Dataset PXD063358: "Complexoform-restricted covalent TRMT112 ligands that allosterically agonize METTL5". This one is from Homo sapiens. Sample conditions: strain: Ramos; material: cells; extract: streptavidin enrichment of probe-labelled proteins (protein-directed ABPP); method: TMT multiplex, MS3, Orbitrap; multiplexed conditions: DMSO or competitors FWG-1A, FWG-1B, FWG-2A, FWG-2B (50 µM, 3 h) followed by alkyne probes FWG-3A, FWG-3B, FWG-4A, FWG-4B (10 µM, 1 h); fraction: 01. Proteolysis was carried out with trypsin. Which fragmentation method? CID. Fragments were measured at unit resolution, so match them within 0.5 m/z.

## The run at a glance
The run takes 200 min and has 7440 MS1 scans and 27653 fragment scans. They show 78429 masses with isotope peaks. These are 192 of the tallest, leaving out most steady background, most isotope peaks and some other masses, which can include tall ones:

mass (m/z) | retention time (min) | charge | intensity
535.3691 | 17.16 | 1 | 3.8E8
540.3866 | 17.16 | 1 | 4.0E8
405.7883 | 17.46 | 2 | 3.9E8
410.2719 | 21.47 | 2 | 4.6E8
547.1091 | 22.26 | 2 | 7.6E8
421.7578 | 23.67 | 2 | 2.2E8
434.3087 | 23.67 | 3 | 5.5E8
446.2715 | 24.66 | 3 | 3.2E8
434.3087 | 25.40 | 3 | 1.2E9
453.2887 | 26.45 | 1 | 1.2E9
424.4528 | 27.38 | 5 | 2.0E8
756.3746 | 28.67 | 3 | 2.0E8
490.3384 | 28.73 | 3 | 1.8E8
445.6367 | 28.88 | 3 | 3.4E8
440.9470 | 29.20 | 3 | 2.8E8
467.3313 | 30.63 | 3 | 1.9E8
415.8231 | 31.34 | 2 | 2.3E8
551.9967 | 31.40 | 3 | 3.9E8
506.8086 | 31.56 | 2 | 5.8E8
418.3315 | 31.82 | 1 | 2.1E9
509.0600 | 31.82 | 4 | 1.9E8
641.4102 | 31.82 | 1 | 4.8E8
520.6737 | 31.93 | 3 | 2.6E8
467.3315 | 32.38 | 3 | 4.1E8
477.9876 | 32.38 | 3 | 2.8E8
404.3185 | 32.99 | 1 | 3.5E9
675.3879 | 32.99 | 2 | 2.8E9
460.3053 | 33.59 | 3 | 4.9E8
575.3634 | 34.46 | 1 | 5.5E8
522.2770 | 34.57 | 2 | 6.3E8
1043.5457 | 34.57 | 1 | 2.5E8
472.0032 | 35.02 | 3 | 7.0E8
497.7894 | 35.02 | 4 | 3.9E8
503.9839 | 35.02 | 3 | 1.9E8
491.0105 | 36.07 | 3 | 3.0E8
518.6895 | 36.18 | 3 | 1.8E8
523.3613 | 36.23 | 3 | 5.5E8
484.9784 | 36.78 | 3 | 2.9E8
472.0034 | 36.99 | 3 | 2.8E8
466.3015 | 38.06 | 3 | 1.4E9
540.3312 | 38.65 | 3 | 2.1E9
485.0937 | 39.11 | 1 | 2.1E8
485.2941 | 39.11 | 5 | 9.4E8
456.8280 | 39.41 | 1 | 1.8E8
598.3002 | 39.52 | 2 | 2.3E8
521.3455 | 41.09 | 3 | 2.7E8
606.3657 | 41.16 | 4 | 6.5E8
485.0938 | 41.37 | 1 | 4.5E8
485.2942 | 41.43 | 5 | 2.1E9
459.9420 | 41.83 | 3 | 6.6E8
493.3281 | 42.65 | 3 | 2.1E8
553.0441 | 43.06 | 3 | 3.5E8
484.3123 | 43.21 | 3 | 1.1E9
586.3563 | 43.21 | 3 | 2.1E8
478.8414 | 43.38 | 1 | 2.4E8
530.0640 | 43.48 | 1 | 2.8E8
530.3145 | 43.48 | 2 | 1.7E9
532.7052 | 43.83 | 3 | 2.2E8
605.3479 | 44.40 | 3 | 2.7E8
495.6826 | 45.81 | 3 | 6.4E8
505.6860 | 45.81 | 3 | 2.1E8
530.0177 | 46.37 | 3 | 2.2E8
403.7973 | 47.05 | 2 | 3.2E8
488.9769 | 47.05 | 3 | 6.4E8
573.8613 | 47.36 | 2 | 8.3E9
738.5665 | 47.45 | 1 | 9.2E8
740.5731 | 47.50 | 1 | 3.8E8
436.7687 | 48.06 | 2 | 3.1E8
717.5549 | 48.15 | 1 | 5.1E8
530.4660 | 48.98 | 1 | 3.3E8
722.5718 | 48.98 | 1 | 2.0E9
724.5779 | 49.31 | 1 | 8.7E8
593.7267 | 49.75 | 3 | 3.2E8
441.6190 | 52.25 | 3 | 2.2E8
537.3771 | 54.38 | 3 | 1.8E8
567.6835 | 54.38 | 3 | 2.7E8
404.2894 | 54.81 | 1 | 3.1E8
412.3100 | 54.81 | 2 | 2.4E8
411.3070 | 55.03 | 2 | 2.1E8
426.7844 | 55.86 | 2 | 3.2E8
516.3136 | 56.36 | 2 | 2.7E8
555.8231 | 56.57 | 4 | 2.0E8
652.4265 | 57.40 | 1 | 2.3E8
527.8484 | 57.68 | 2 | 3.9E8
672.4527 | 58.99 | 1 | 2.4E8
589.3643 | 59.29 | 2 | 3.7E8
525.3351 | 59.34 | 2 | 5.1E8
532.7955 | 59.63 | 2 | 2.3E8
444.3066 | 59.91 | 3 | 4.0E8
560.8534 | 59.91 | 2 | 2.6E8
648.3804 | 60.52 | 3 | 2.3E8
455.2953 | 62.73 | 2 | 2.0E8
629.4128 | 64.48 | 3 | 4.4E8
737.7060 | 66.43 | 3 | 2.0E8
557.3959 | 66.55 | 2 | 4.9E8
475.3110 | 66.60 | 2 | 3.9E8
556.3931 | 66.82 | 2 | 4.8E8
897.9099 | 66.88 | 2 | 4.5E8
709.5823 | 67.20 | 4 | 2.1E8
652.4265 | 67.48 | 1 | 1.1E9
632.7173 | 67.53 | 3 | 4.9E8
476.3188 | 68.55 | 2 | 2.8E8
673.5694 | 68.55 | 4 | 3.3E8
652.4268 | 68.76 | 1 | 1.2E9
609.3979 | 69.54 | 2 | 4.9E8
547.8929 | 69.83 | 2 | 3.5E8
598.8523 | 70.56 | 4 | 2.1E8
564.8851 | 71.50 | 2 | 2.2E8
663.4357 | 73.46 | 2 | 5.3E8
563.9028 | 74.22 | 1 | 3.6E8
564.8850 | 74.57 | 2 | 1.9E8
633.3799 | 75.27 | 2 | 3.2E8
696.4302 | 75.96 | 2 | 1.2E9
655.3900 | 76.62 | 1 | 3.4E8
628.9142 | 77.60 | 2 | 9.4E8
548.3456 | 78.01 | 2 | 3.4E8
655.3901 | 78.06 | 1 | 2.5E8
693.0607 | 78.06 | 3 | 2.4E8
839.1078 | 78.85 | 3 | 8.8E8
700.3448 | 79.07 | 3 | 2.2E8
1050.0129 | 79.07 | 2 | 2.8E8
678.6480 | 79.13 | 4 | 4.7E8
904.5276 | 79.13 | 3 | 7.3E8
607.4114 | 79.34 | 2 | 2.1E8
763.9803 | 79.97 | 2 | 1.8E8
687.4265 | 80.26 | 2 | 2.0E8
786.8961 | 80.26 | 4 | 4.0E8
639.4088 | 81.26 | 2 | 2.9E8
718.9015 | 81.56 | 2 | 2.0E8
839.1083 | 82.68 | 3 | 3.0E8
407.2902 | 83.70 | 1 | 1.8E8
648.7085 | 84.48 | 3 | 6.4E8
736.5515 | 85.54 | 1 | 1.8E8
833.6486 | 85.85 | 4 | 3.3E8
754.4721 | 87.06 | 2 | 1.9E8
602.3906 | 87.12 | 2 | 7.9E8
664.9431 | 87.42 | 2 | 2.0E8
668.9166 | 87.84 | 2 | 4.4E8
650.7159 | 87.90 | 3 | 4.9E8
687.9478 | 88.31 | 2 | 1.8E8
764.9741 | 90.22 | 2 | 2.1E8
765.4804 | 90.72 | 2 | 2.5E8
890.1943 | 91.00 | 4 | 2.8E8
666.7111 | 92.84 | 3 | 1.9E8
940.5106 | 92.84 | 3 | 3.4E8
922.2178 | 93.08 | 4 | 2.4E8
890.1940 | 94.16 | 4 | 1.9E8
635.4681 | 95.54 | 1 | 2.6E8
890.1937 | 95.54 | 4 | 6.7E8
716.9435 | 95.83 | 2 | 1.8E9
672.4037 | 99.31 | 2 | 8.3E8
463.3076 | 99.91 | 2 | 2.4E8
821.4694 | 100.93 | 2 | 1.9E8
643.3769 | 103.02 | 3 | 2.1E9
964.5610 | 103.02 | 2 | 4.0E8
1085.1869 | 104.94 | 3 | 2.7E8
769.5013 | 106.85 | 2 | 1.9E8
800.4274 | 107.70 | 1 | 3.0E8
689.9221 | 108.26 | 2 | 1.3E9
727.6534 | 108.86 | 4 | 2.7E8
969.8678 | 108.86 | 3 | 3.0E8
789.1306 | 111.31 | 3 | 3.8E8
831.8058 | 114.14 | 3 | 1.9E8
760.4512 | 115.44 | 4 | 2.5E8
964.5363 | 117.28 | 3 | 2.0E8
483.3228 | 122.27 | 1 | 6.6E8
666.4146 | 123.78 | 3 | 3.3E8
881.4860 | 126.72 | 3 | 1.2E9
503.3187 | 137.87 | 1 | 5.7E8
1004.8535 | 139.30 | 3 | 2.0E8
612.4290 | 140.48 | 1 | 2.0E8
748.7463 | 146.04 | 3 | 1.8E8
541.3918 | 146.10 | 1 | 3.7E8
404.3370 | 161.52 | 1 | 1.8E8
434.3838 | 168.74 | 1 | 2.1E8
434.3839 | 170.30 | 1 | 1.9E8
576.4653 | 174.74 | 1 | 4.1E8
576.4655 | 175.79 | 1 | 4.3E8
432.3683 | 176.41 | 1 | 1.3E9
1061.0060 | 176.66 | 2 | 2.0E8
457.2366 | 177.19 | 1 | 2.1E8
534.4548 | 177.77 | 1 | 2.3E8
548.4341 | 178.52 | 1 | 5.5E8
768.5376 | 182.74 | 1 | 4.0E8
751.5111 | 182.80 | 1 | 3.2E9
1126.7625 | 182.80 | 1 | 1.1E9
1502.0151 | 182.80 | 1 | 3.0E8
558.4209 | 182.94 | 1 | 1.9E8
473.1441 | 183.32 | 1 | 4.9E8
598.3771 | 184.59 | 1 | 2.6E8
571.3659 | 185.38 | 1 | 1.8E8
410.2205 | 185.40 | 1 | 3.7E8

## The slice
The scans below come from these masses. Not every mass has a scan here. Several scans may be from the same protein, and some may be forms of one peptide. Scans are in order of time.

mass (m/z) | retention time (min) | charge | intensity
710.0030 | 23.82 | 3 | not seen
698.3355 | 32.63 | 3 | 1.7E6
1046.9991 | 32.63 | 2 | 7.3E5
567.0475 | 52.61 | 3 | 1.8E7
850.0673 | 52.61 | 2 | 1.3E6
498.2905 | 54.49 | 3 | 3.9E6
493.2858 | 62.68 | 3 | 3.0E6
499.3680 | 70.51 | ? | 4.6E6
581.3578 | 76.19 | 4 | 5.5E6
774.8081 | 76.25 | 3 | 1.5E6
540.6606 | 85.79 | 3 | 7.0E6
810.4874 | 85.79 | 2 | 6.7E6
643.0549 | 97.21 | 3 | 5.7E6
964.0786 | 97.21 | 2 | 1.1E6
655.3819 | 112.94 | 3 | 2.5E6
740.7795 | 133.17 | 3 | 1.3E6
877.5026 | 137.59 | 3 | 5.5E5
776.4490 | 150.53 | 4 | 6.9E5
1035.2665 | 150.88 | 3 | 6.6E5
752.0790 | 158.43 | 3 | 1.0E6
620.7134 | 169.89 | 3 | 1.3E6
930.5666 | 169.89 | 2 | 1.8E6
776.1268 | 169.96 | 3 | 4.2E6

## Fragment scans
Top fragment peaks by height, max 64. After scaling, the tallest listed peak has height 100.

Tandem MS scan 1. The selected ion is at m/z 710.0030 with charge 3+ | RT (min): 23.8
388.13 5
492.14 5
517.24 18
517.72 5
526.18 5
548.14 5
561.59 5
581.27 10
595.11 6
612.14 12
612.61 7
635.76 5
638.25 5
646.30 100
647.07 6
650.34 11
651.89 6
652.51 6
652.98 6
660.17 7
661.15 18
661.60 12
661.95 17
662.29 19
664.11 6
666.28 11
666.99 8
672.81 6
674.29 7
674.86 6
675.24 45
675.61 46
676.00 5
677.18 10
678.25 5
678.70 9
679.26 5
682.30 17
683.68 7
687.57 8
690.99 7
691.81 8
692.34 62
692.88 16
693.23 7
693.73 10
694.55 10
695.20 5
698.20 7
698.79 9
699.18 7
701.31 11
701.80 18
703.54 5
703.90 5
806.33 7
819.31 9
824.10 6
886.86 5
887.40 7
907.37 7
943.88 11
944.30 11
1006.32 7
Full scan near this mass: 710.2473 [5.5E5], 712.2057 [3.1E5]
ID: [+304.2071]-EEVSGSSAAVTENADSDR, probability 90%
Protein: Protein ITPRID2 (ITPRID2, P28290)
What each peak is: 662.29 is b3 | 661.60 is y13++ or b11++ | 677.18 is y6 | 819.31 is b14++ | 907.37 is y8 | 1006.32 is y9 | 492.14 is y4 | 678.25 is y6 13C

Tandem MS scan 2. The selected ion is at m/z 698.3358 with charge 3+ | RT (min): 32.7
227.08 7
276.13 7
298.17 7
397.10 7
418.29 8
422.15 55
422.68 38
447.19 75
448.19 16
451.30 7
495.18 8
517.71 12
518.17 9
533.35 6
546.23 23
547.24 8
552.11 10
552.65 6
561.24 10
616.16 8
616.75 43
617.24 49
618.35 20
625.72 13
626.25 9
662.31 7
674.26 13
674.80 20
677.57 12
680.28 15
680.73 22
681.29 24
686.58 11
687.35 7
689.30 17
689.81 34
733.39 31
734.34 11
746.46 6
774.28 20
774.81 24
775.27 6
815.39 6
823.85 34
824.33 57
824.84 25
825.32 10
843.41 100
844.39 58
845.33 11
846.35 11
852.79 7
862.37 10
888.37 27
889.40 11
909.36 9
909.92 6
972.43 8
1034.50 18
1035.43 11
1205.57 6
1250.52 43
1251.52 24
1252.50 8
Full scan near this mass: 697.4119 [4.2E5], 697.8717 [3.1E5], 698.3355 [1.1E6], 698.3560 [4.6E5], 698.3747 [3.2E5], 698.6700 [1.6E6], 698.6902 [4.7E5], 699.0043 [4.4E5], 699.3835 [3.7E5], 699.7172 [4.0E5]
ID: [+304.2071]-LAEDEGDSEPEAVGQSR, probability 99%
Protein: Tyrosine-protein kinase BAZ1B (BAZ1B, Q9UIG0)
What each peak is: 843.41 is y8 | 447.19 is y4 | 844.39 is y8 13C | 824.33 is b13++ | 422.15 is y8++ | 617.24 is y6 | 1250.52 is b9 | 733.39 is b4 | 774.81 is b12++ | 681.29 is y13++ | 1251.52 is b9 13C | 546.23 is y5 | 674.80 is b10++ | 1034.50 is b7 | 448.19 is y4 13C | 625.72 is b9++ | 517.71 is b7++ | 734.34 is b4 13C | 1035.43 is b7 13C | 561.24 is b8++ | 862.37 is b5 | 972.43 is y9 | 547.24 is y5 13C | 418.29 is b1 | 616.16 is y12++ | 746.46 is y7

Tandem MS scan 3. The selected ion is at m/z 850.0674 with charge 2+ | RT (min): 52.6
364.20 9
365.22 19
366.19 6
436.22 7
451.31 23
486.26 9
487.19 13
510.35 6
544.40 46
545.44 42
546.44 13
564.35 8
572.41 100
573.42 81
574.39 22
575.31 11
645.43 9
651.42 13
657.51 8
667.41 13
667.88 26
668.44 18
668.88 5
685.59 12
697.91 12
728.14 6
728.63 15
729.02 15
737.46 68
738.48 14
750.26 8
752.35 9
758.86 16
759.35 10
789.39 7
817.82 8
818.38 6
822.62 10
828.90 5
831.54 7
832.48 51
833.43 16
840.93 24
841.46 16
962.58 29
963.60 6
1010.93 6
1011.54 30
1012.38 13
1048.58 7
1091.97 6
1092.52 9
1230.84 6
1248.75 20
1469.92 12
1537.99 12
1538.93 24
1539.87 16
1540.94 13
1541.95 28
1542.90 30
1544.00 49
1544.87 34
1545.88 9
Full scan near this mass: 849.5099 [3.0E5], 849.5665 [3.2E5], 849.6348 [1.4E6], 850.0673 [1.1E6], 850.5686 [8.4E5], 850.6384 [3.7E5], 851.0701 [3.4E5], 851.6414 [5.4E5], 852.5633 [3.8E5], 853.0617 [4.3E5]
ID: [+304.2071]-K[+304.2071]LPTSLK[+304.2071], probability 85% / [+304.2071]-K[+304.2071]IPTSIK[+304.2071], probability 10%
The sequence fits with Ile and with Leu.
Protein: Tyrosine-protein kinase BAZ1B (BAZ1B, Q9UIG0) (or a close relative)
What each peak is, taking the likeliest candidate: 737.46 is b1 | 832.48 is b2-H2O | 962.58 is y6 | 840.93 is parent-H2O++ | 451.31 is y1 | 1248.75 is b6 | 738.48 is b1 13C | 651.42 is y3 | 822.62 is a2 | 752.35 is y4 | 564.35 is y2 | 1048.58 is b4 | 831.54 is y5-H2O | 963.60 is y6 13C | 1230.84 is b6-H2O

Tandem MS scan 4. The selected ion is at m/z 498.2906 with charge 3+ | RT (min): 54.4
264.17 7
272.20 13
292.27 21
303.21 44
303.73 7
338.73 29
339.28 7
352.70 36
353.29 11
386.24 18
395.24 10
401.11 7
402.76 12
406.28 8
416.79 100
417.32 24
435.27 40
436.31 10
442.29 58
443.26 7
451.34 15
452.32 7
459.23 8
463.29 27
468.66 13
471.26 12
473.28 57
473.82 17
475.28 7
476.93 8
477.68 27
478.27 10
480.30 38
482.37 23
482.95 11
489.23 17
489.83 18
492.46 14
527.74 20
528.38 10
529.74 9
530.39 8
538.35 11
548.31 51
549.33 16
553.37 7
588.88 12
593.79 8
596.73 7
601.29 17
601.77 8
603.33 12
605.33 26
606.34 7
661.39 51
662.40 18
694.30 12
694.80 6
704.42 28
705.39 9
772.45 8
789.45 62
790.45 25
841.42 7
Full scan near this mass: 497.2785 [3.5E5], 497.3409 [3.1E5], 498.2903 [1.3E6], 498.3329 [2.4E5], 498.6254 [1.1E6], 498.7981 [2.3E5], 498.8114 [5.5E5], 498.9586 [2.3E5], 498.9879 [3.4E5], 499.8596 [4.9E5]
ID: [+304.2071]-HYVQLLYPR, probability 99%
Protein: BEN domain-containing protein 3 (BEND3, Q5T5X7)
What each peak is: 416.79 is b4++ | 789.45 is y6 | 442.29 is b1 | 473.28 is b5++ | 548.31 is y4 | 661.39 is y5 | 303.21 is b2++ | 435.27 is y3 | 352.70 is b3++ | 704.42 is b3 | 605.33 is b2 | 790.45 is y6 13C | 662.40 is y5 13C | 549.33 is y4 13C | 492.46 is parent-H2O+++ | 272.20 is y2 | 395.24 is y6++ | 436.31 is y3 13C | 529.74 is b6++ | 705.39 is b3 13C | 772.45 is y6-NH3 | 606.34 is b2 13C | 443.26 is b1 13C

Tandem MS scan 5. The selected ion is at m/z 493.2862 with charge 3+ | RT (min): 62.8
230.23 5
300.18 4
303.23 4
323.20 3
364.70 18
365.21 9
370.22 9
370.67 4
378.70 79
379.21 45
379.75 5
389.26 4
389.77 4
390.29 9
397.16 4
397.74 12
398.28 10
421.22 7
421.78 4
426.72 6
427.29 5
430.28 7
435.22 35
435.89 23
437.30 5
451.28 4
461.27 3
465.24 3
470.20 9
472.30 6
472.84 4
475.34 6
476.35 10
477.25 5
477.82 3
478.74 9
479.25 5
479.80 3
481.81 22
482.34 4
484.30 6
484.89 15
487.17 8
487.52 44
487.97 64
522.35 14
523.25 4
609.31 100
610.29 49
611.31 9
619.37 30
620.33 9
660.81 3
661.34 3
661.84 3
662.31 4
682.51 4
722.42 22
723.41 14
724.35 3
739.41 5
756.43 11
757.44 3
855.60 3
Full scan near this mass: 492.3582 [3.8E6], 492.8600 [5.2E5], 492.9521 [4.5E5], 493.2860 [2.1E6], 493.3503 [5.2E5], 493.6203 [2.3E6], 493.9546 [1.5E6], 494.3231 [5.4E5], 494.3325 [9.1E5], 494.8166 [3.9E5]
ID: [+304.2071]-LSNHISSLFR, probability 99%
Protein: Glucose-6-phosphate 1-dehydrogenase (G6PD, P11413)
What each peak is: 609.31 is y5 | 378.70 is b4++ | 610.29 is y5 13C | 435.22 is y3 or b5++ | 619.37 is b3 | 722.42 is y6 | 522.35 is y4 | 756.43 is b4 | 620.33 is b3 13C | 390.29 is a1 | 430.28 is y7++ | 739.41 is b4-NH3 | 523.25 is y4 13C | 757.44 is b4 13C

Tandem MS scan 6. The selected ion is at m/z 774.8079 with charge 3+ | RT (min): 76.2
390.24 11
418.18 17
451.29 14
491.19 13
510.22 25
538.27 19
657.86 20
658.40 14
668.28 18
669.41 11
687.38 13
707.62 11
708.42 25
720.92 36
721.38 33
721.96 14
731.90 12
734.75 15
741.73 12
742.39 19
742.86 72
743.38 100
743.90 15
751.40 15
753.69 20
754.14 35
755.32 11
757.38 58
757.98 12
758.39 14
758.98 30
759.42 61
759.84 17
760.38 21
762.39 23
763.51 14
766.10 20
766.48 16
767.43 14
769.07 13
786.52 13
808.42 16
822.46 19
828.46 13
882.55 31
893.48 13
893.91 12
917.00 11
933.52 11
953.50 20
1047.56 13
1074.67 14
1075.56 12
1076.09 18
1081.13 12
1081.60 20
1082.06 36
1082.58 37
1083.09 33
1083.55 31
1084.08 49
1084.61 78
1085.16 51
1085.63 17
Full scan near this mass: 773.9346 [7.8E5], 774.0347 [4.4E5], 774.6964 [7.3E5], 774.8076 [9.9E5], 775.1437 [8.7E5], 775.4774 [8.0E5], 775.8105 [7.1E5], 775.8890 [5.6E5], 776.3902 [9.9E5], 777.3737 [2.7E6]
ID: [+304.2071]-IHLVDK[+304.2071]WNGLSK[+304.2071], probability 99%
Protein: Scavenger receptor class B member 1 (SCARB1, Q8WTV0)
What each peak is: 720.92 is y7++ | 882.55 is b5 | 708.42 is y4 | 657.86 is b6++ | 822.46 is y5 | 538.27 is y2 | 418.18 is b1 | 451.29 is y1 | 769.07 is parent-H2O+++ | 390.24 is a1

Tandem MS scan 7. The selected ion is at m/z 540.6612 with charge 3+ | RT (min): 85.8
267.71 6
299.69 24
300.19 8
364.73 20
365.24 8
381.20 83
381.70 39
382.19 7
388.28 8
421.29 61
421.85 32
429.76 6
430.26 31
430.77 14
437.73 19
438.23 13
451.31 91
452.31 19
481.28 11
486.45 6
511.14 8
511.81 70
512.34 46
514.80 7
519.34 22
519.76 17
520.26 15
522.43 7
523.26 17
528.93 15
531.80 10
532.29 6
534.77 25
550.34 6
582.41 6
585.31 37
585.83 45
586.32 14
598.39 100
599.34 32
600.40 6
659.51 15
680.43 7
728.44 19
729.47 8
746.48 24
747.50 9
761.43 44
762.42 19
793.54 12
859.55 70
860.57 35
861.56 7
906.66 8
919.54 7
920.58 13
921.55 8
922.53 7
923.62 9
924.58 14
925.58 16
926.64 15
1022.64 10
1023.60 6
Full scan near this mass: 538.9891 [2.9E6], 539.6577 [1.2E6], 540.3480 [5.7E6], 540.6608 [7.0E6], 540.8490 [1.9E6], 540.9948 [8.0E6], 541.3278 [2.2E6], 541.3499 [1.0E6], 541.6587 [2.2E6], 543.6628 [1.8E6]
ID: [+304.2071]-LQLSLYM[+15.9949]K[+304.2071], probability 99%
Protein: Scavenger receptor class B member 1 (SCARB1, Q8WTV0)
What each peak is: 598.39 is y2 | 451.31 is y1 | 381.20 is y3++ | 859.55 is b5 | 511.81 is b6++ | 421.29 is b5-H2O++ | 761.43 is y3 | 585.31 is b7++ | 860.57 is b5 13C | 599.34 is y2 13C | 430.26 is b5++ | 534.77 is parent-H2O+++ | 299.69 is y2++ | 746.48 is b4 | 364.73 is b4-H2O++ | 762.42 is y3 13C | 728.44 is b4-H2O | 452.31 is y1 13C | 437.73 is y4++ | 659.51 is b3 | 528.93 is y6-H2O++ | 481.28 is y5++ | 1022.64 is b6 | 747.50 is b4 13C | 729.47 is b4-H2O 13C | 1023.60 is b6 13C

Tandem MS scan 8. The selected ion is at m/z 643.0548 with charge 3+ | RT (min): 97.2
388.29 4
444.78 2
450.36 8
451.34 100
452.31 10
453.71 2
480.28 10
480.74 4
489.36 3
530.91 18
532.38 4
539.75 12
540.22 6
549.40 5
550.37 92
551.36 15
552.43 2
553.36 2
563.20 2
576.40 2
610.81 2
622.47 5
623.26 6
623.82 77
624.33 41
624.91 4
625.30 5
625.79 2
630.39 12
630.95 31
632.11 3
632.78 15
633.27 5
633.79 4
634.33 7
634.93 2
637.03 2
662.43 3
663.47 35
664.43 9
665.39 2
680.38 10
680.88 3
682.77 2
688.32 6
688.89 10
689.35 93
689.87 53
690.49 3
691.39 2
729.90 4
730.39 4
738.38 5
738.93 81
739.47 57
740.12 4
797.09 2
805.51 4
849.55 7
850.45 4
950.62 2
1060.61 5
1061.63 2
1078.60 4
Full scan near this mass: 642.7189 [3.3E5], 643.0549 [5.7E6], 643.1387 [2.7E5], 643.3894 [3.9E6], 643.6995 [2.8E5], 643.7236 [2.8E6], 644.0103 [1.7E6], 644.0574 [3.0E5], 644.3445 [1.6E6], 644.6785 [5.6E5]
ID: [+304.2071]-ATVSAATATWLVK[+304.2071], probability 99%
Protein: RUS family member 1 (RUSF1, Q96GQ5)
What each peak is: 451.34 is y1 | 689.35 is b11++ | 550.37 is y2 | 738.93 is b12++ | 663.47 is y3 | 530.91 is b9-H2O++ | 632.78 is b10++ or y9++ | 551.36 is y2 13C | 539.75 is b9++ | 452.31 is y1 13C | 480.28 is b8-H2O++ | 680.38 is b11-H2O++ | 664.43 is y3 13C | 849.55 is y4 | 1060.61 is b9-H2O | 1078.60 is b9 | 532.38 is y2-H2O | 850.45 is y4 13C | 805.51 is b6 | 489.36 is b8++ | 950.62 is y5 | 576.40 is b3 | 444.78 is b7-H2O++ | 1061.63 is b9-H2O 13C

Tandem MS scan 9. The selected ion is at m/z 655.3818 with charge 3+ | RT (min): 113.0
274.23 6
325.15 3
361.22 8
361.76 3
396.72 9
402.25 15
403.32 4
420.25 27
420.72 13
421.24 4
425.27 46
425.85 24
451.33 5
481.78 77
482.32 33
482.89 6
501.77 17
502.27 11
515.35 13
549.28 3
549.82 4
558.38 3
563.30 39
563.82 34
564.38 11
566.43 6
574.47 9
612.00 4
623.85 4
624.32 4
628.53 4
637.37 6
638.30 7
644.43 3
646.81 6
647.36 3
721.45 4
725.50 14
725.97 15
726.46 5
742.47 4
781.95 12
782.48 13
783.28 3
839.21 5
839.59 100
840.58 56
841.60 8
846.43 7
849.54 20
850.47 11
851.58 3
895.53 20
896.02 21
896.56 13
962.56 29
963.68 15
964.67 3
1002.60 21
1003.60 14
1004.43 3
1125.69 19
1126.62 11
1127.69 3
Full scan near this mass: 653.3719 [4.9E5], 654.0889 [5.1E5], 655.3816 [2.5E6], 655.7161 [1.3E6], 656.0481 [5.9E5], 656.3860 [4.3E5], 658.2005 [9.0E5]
ID: [+304.2071]-GVLM[+15.9949]AGLYPNLIQVR, probability 99%
Protein: ATP-dependent RNA helicase DHX30 (DHX30, Q7L2E3)
What each peak is: 839.59 is y7 | 481.78 is b7++ | 840.58 is y7 13C | 425.27 is b6++ | 563.30 is b8++ | 962.56 is b7 | 420.25 is y7++ | 1002.60 is y8 | 849.54 is b6 | 895.53 is b14++ | 1125.69 is b8 | 501.77 is y8++ | 402.25 is y3 | 963.68 is b7 13C | 1003.60 is y8 13C | 725.50 is b11++ or y6-NH3 | 515.35 is y4 | 781.95 is b12++ | 1126.62 is b8 13C | 850.47 is b6 13C | 396.72 is b5++ | 574.47 is b3 | 361.22 is b4++ | 274.23 is y2 | 742.47 is y6 | 612.00 is b9++ | 721.45 is b4 | 628.53 is y5 | 403.32 is y3 13C | 558.38 is y9++

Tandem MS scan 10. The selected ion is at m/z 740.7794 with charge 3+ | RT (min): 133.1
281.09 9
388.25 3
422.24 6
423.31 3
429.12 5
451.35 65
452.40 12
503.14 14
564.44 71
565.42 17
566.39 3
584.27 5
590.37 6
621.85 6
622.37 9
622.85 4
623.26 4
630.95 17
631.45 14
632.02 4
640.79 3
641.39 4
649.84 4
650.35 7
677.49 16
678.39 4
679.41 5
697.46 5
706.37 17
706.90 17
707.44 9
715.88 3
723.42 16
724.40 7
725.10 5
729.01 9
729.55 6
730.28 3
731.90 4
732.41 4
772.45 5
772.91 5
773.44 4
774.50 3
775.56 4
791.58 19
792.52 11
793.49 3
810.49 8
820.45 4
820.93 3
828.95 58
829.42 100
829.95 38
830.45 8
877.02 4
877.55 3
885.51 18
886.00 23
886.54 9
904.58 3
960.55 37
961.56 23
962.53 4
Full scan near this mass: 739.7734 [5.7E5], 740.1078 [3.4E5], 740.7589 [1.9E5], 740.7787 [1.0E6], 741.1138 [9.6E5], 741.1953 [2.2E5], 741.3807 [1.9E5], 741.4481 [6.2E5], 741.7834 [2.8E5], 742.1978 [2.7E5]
ID: [+304.2071]-ATISPWPGTTLNLLK[+304.2071], probability 99%
Protein: Nitric oxide-associated protein 1 (NOA1, Q8NC60)
What each peak is: 829.42 is b13++ | 564.44 is y2 | 451.35 is y1 | 960.55 is b6 | 961.56 is b6 13C | 886.00 is b14++ | 791.58 is y4 | 565.42 is y2 13C | 630.95 is y9++ | 706.37 is b11-H2O++ | 677.49 is y3 or b4 | 452.40 is y1 13C | 792.52 is y4 13C | 590.37 is b3 | 904.58 is y5

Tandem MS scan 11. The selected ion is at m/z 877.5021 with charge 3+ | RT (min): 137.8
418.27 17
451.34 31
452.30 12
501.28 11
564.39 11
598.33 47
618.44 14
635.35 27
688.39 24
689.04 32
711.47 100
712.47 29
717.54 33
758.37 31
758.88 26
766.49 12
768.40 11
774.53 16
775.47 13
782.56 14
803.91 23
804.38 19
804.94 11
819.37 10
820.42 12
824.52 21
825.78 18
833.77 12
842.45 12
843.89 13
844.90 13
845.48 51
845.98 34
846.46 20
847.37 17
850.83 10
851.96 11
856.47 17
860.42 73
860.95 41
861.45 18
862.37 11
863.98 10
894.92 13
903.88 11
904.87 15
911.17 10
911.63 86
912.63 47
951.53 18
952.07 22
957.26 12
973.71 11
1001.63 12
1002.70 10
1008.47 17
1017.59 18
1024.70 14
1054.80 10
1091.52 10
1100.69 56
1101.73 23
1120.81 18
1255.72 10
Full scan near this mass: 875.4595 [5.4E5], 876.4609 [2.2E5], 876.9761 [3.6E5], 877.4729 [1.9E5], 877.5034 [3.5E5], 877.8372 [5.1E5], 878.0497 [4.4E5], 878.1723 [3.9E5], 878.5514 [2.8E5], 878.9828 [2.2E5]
ID: [+304.2071]-ITVVGVGAVGM[+15.9949]AC[+57.0215]AISILM[+15.9949]K[+304.2071], probability 99%
Protein: L-lactate dehydrogenase A chain (LDHA, P00338)
What each peak is: 711.47 is y3 | 911.63 is y5 | 860.42 is b15++ | 1100.69 is b9 | 598.33 is y2 | 912.63 is y5 13C | 717.54 is b4 | 451.34 is y1 | 712.47 is y3 13C | 688.39 is b12++ | 1101.73 is b9 13C | 803.91 is b14++ | 824.52 is y4 | 951.53 is b17-H2O++ | 418.27 is b1 | 774.53 is b5 | 1024.70 is y6 | 618.44 is b3 | 452.30 is y1 13C | 1001.63 is b8 | 768.40 is b13++ | 1255.72 is y8

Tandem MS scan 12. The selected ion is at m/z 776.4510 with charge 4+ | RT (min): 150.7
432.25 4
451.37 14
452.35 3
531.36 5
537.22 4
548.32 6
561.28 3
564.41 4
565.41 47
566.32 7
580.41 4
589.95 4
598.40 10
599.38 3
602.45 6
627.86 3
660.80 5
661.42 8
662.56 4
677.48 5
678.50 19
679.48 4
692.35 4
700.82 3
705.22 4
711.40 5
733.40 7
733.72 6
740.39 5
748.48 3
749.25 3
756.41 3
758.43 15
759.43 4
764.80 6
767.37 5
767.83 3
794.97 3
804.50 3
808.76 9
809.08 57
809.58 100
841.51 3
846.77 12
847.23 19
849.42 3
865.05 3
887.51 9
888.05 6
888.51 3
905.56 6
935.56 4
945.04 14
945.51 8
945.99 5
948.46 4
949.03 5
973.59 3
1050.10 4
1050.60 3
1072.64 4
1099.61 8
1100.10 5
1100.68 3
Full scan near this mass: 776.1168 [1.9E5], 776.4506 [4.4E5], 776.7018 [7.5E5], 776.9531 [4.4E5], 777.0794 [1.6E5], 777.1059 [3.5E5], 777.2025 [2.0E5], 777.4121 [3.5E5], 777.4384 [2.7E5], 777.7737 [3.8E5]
ID: [+304.2071]-TVGEIMWGYK[+304.2071]DPLVNLINK[+304.2071], probability 99%
Protein: Scavenger receptor class B member 1 (SCARB1, Q8WTV0)
What each peak is: 565.41 is y2 | 678.50 is y3 | 945.04 is b11++ | 451.37 is y1 | 887.51 is b10++ or y5-H2O | 1099.61 is b14++ | 661.42 is y3-NH3 or y12+++ | 566.32 is y2 13C | 905.56 is y5 | 935.56 is b6 | 679.48 is y3 13C | 452.35 is y1 13C | 804.50 is b5

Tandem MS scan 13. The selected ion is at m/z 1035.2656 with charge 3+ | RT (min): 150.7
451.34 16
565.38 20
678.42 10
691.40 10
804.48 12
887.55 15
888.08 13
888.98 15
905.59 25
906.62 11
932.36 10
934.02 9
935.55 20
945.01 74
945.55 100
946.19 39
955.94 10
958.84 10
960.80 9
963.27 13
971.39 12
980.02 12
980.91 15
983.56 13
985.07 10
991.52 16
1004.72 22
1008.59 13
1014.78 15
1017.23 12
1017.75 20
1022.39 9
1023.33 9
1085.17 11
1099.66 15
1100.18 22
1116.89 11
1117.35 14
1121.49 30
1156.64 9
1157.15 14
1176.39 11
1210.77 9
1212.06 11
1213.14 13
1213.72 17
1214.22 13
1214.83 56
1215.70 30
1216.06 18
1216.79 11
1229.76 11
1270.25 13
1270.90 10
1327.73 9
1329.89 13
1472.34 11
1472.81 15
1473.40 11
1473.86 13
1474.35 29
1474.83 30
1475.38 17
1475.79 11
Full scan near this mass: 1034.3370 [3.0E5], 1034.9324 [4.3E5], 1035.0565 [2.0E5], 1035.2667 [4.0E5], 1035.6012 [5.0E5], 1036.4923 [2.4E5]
ID: [+304.2071]-TVGEIMWGYK[+304.2071]DPLVNLINK[+304.2071] with an M+1 precursor, probability 99%
Protein: Scavenger receptor class B member 1 (SCARB1, Q8WTV0)
What each peak is: 945.01 is b11++ | 1214.83 is y8 | 1215.70 is y8 13C | 905.59 is y5 | 1004.72 is y6 | 565.38 is y2 | 935.55 is b6 | 451.34 is y1 | 1099.66 is b14++ or y7-H2O | 887.55 is b10++ or y5-H2O | 1213.14 is b16++ | 963.27 is y11++ | 1329.89 is y9 | 804.48 is b5 | 906.62 is y5 13C | 678.42 is y3 | 691.40 is b4 | 1156.64 is b15++

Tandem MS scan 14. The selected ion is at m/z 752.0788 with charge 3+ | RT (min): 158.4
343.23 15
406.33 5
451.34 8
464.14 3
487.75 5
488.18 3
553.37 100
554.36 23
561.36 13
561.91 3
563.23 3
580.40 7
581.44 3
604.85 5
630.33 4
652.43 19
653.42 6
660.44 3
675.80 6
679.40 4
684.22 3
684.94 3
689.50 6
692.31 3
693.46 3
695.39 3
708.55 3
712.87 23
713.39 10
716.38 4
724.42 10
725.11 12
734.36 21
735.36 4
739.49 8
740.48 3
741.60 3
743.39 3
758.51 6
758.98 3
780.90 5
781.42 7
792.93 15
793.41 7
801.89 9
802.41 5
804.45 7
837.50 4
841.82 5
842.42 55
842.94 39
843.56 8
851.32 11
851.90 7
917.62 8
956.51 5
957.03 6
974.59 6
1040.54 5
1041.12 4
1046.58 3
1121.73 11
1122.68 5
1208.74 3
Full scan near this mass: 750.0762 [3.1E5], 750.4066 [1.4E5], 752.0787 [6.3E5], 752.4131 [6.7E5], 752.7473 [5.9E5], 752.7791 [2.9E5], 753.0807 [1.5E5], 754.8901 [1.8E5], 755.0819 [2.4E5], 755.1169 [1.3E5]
ID: [+304.2071]-GITLDLGFSC[+57.0215]FSVPLPAR, probability 99%
Protein: Selenocysteine-specific elongation factor (EEFSEC, P57772)
What each peak is: 553.37 is y5 | 842.42 is b13-H2O++ | 554.36 is y5 13C | 652.43 is y6 | 343.23 is y3 | 792.93 is b12-H2O++ | 561.36 is b8++ | 1121.73 is b8 | 851.32 is b13++ | 801.89 is b12++ | 917.62 is b6 | 739.49 is y7 | 804.45 is b5 | 758.51 is b11++ | 689.50 is b4 | 974.59 is b7 | 653.42 is y6 13C | 1040.54 is b17++ | 1122.68 is b8 13C | 604.85 is b9++ | 740.48 is y7 13C | 1208.74 is b9 | 684.94 is b10++ | 1046.58 is y9

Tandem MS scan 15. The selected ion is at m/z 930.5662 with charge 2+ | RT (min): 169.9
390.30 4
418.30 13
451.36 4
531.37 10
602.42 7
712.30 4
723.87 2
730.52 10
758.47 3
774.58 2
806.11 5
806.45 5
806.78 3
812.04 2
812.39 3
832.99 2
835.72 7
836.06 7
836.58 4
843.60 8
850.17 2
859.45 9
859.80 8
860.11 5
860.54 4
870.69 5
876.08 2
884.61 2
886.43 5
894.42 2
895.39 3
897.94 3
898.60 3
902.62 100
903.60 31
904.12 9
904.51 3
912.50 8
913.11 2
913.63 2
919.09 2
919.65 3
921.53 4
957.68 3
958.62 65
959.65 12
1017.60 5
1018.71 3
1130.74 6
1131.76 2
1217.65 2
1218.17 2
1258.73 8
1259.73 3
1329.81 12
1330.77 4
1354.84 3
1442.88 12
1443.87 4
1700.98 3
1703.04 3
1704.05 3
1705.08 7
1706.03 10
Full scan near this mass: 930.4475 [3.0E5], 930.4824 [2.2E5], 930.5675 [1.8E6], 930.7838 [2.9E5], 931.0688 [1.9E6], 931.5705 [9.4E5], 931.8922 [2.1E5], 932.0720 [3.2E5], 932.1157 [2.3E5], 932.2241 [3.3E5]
ID: [+304.2071]-LLAQLDPSLVAFLR, probability 99%
Protein: RNA polymerase II-associated protein 1 (RPAP1, Q9BWH6)
What each peak is: 902.62 is y8 | 958.62 is b6 | 903.60 is y8 13C | 418.30 is b1 | 1329.81 is y12 | 959.65 is b6 13C | 1442.88 is y13 | 730.52 is b4 | 531.37 is b2 | 843.60 is b5 | 1258.73 is y11 | 602.42 is b3 | 1130.74 is y10 | 1017.60 is y9 | 1330.77 is y12 13C | 390.30 is a1 | 1443.87 is y13 13C | 1018.71 is y9 13C | 1259.73 is y11 13C | 1354.84 is b10 | 1131.76 is y10 13C | 884.61 is y8-H2O

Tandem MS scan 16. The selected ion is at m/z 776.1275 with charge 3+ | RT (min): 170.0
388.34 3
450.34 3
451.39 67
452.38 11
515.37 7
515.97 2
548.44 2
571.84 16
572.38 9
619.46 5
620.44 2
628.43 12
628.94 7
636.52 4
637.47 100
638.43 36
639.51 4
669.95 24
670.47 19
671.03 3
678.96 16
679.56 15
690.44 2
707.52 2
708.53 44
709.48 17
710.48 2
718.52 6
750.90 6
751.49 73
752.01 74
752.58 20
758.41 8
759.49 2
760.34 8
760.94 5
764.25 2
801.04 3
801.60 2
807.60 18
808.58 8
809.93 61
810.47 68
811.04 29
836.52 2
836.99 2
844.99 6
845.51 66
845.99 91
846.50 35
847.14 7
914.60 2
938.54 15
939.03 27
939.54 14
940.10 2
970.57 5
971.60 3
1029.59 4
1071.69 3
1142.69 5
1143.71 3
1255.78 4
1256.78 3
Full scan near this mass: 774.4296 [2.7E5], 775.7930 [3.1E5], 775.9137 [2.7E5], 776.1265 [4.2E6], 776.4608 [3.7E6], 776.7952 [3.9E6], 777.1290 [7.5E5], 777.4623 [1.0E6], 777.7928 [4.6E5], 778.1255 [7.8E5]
ID: [+304.2071]-IVSNPVDILTYVAWK[+304.2071], probability 99%
Protein: L-lactate dehydrogenase A chain (LDHA, P00338) (or a close relative)
What each peak is: 637.47 is y2 | 751.49 is b11-H2O++ | 451.39 is y1 | 845.51 is b13++ | 809.93 is b12++ | 708.53 is y3 | 638.43 is y2 13C | 939.03 is b14++ | 669.95 is b10-H2O++ | 807.60 is y4 | 709.48 is y3 13C | 678.96 is b10++ | 571.84 is b8++ | 628.43 is b9++ | 452.38 is y1 13C | 808.58 is y4 13C | 515.37 is b7++ | 718.52 is b4 | 970.57 is y5 | 1142.69 is b8 | 1029.59 is b7 | 1255.78 is b9 | 1143.71 is b8 13C | 971.60 is y5 13C | 801.04 is b12-H2O++ | 1071.69 is y6 | 1256.78 is b9 13C | 914.60 is b6

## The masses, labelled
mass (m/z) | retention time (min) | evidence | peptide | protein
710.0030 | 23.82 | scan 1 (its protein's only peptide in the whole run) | [+304.2071]-EEVSGSSAAVTENADSDR | ITPRID2 (rests on one peptide)
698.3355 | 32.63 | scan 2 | [+304.2071]-LAEDEGDSEPEAVGQSR | BAZ1B
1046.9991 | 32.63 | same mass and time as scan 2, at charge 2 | [+304.2071]-LAEDEGDSEPEAVGQSR | BAZ1B
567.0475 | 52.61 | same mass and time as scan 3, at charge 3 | [+304.2071]-K[+304.2071]LPTSLK[+304.2071] | BAZ1B (or a close relative)
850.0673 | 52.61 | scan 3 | [+304.2071]-K[+304.2071]LPTSLK[+304.2071] | BAZ1B (or a close relative)
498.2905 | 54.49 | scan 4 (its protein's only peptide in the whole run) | [+304.2071]-HYVQLLYPR | BEND3 (rests on one peptide)
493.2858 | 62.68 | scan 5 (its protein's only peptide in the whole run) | [+304.2071]-LSNHISSLFR | G6PD (rests on one peptide)
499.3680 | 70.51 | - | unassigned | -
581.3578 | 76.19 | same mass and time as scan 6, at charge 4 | [+304.2071]-IHLVDK[+304.2071]WNGLSK[+304.2071] | SCARB1
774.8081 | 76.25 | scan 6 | [+304.2071]-IHLVDK[+304.2071]WNGLSK[+304.2071] | SCARB1
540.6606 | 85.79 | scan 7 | [+304.2071]-LQLSLYM[+15.9949]K[+304.2071] | SCARB1
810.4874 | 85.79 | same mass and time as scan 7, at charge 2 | [+304.2071]-LQLSLYM[+15.9949]K[+304.2071] | SCARB1
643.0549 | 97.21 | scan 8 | [+304.2071]-ATVSAATATWLVK[+304.2071] | RUSF1
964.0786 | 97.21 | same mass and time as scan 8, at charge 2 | [+304.2071]-ATVSAATATWLVK[+304.2071] | RUSF1
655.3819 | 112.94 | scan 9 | [+304.2071]-GVLM[+15.9949]AGLYPNLIQVR | DHX30
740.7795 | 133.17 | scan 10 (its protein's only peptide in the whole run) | [+304.2071]-ATISPWPGTTLNLLK[+304.2071] | NOA1 (rests on one peptide)
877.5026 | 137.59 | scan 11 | [+304.2071]-ITVVGVGAVGM[+15.9949]AC[+57.0215]AISILM[+15.9949]K[+304.2071] | LDHA
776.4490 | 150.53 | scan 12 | [+304.2071]-TVGEIMWGYK[+304.2071]DPLVNLINK[+304.2071] | SCARB1
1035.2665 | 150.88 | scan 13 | [+304.2071]-TVGEIMWGYK[+304.2071]DPLVNLINK[+304.2071] with an M+1 precursor | SCARB1
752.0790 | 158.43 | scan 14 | [+304.2071]-GITLDLGFSC[+57.0215]FSVPLPAR | EEFSEC
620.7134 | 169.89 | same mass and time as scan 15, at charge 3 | [+304.2071]-LLAQLDPSLVAFLR | RPAP1
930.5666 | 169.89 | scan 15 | [+304.2071]-LLAQLDPSLVAFLR | RPAP1
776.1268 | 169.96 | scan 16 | [+304.2071]-IVSNPVDILTYVAWK[+304.2071] | LDHA (or a close relative)

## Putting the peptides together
- Scans 2 and 3: 2 peptides of Tyrosine-protein kinase BAZ1B (BAZ1B, Q9UIG0). These scans cover residues 200-206 and 1461-1477 of its 1483 residues. 1 of the peptides could also come from a close relative.
- Scans 6, 7, 12 and 13: 3 peptides of Scavenger receptor class B member 1 (SCARB1, Q8WTV0). These scans cover residues 175-193, 231-242 and 388-395 of its 552 residues.
- Scans 11 and 16: 2 peptides of L-lactate dehydrogenase A chain (LDHA, P00338). These scans cover residues 23-42 and 135-149 of its 332 residues. 1 of the peptides could also come from a close relative.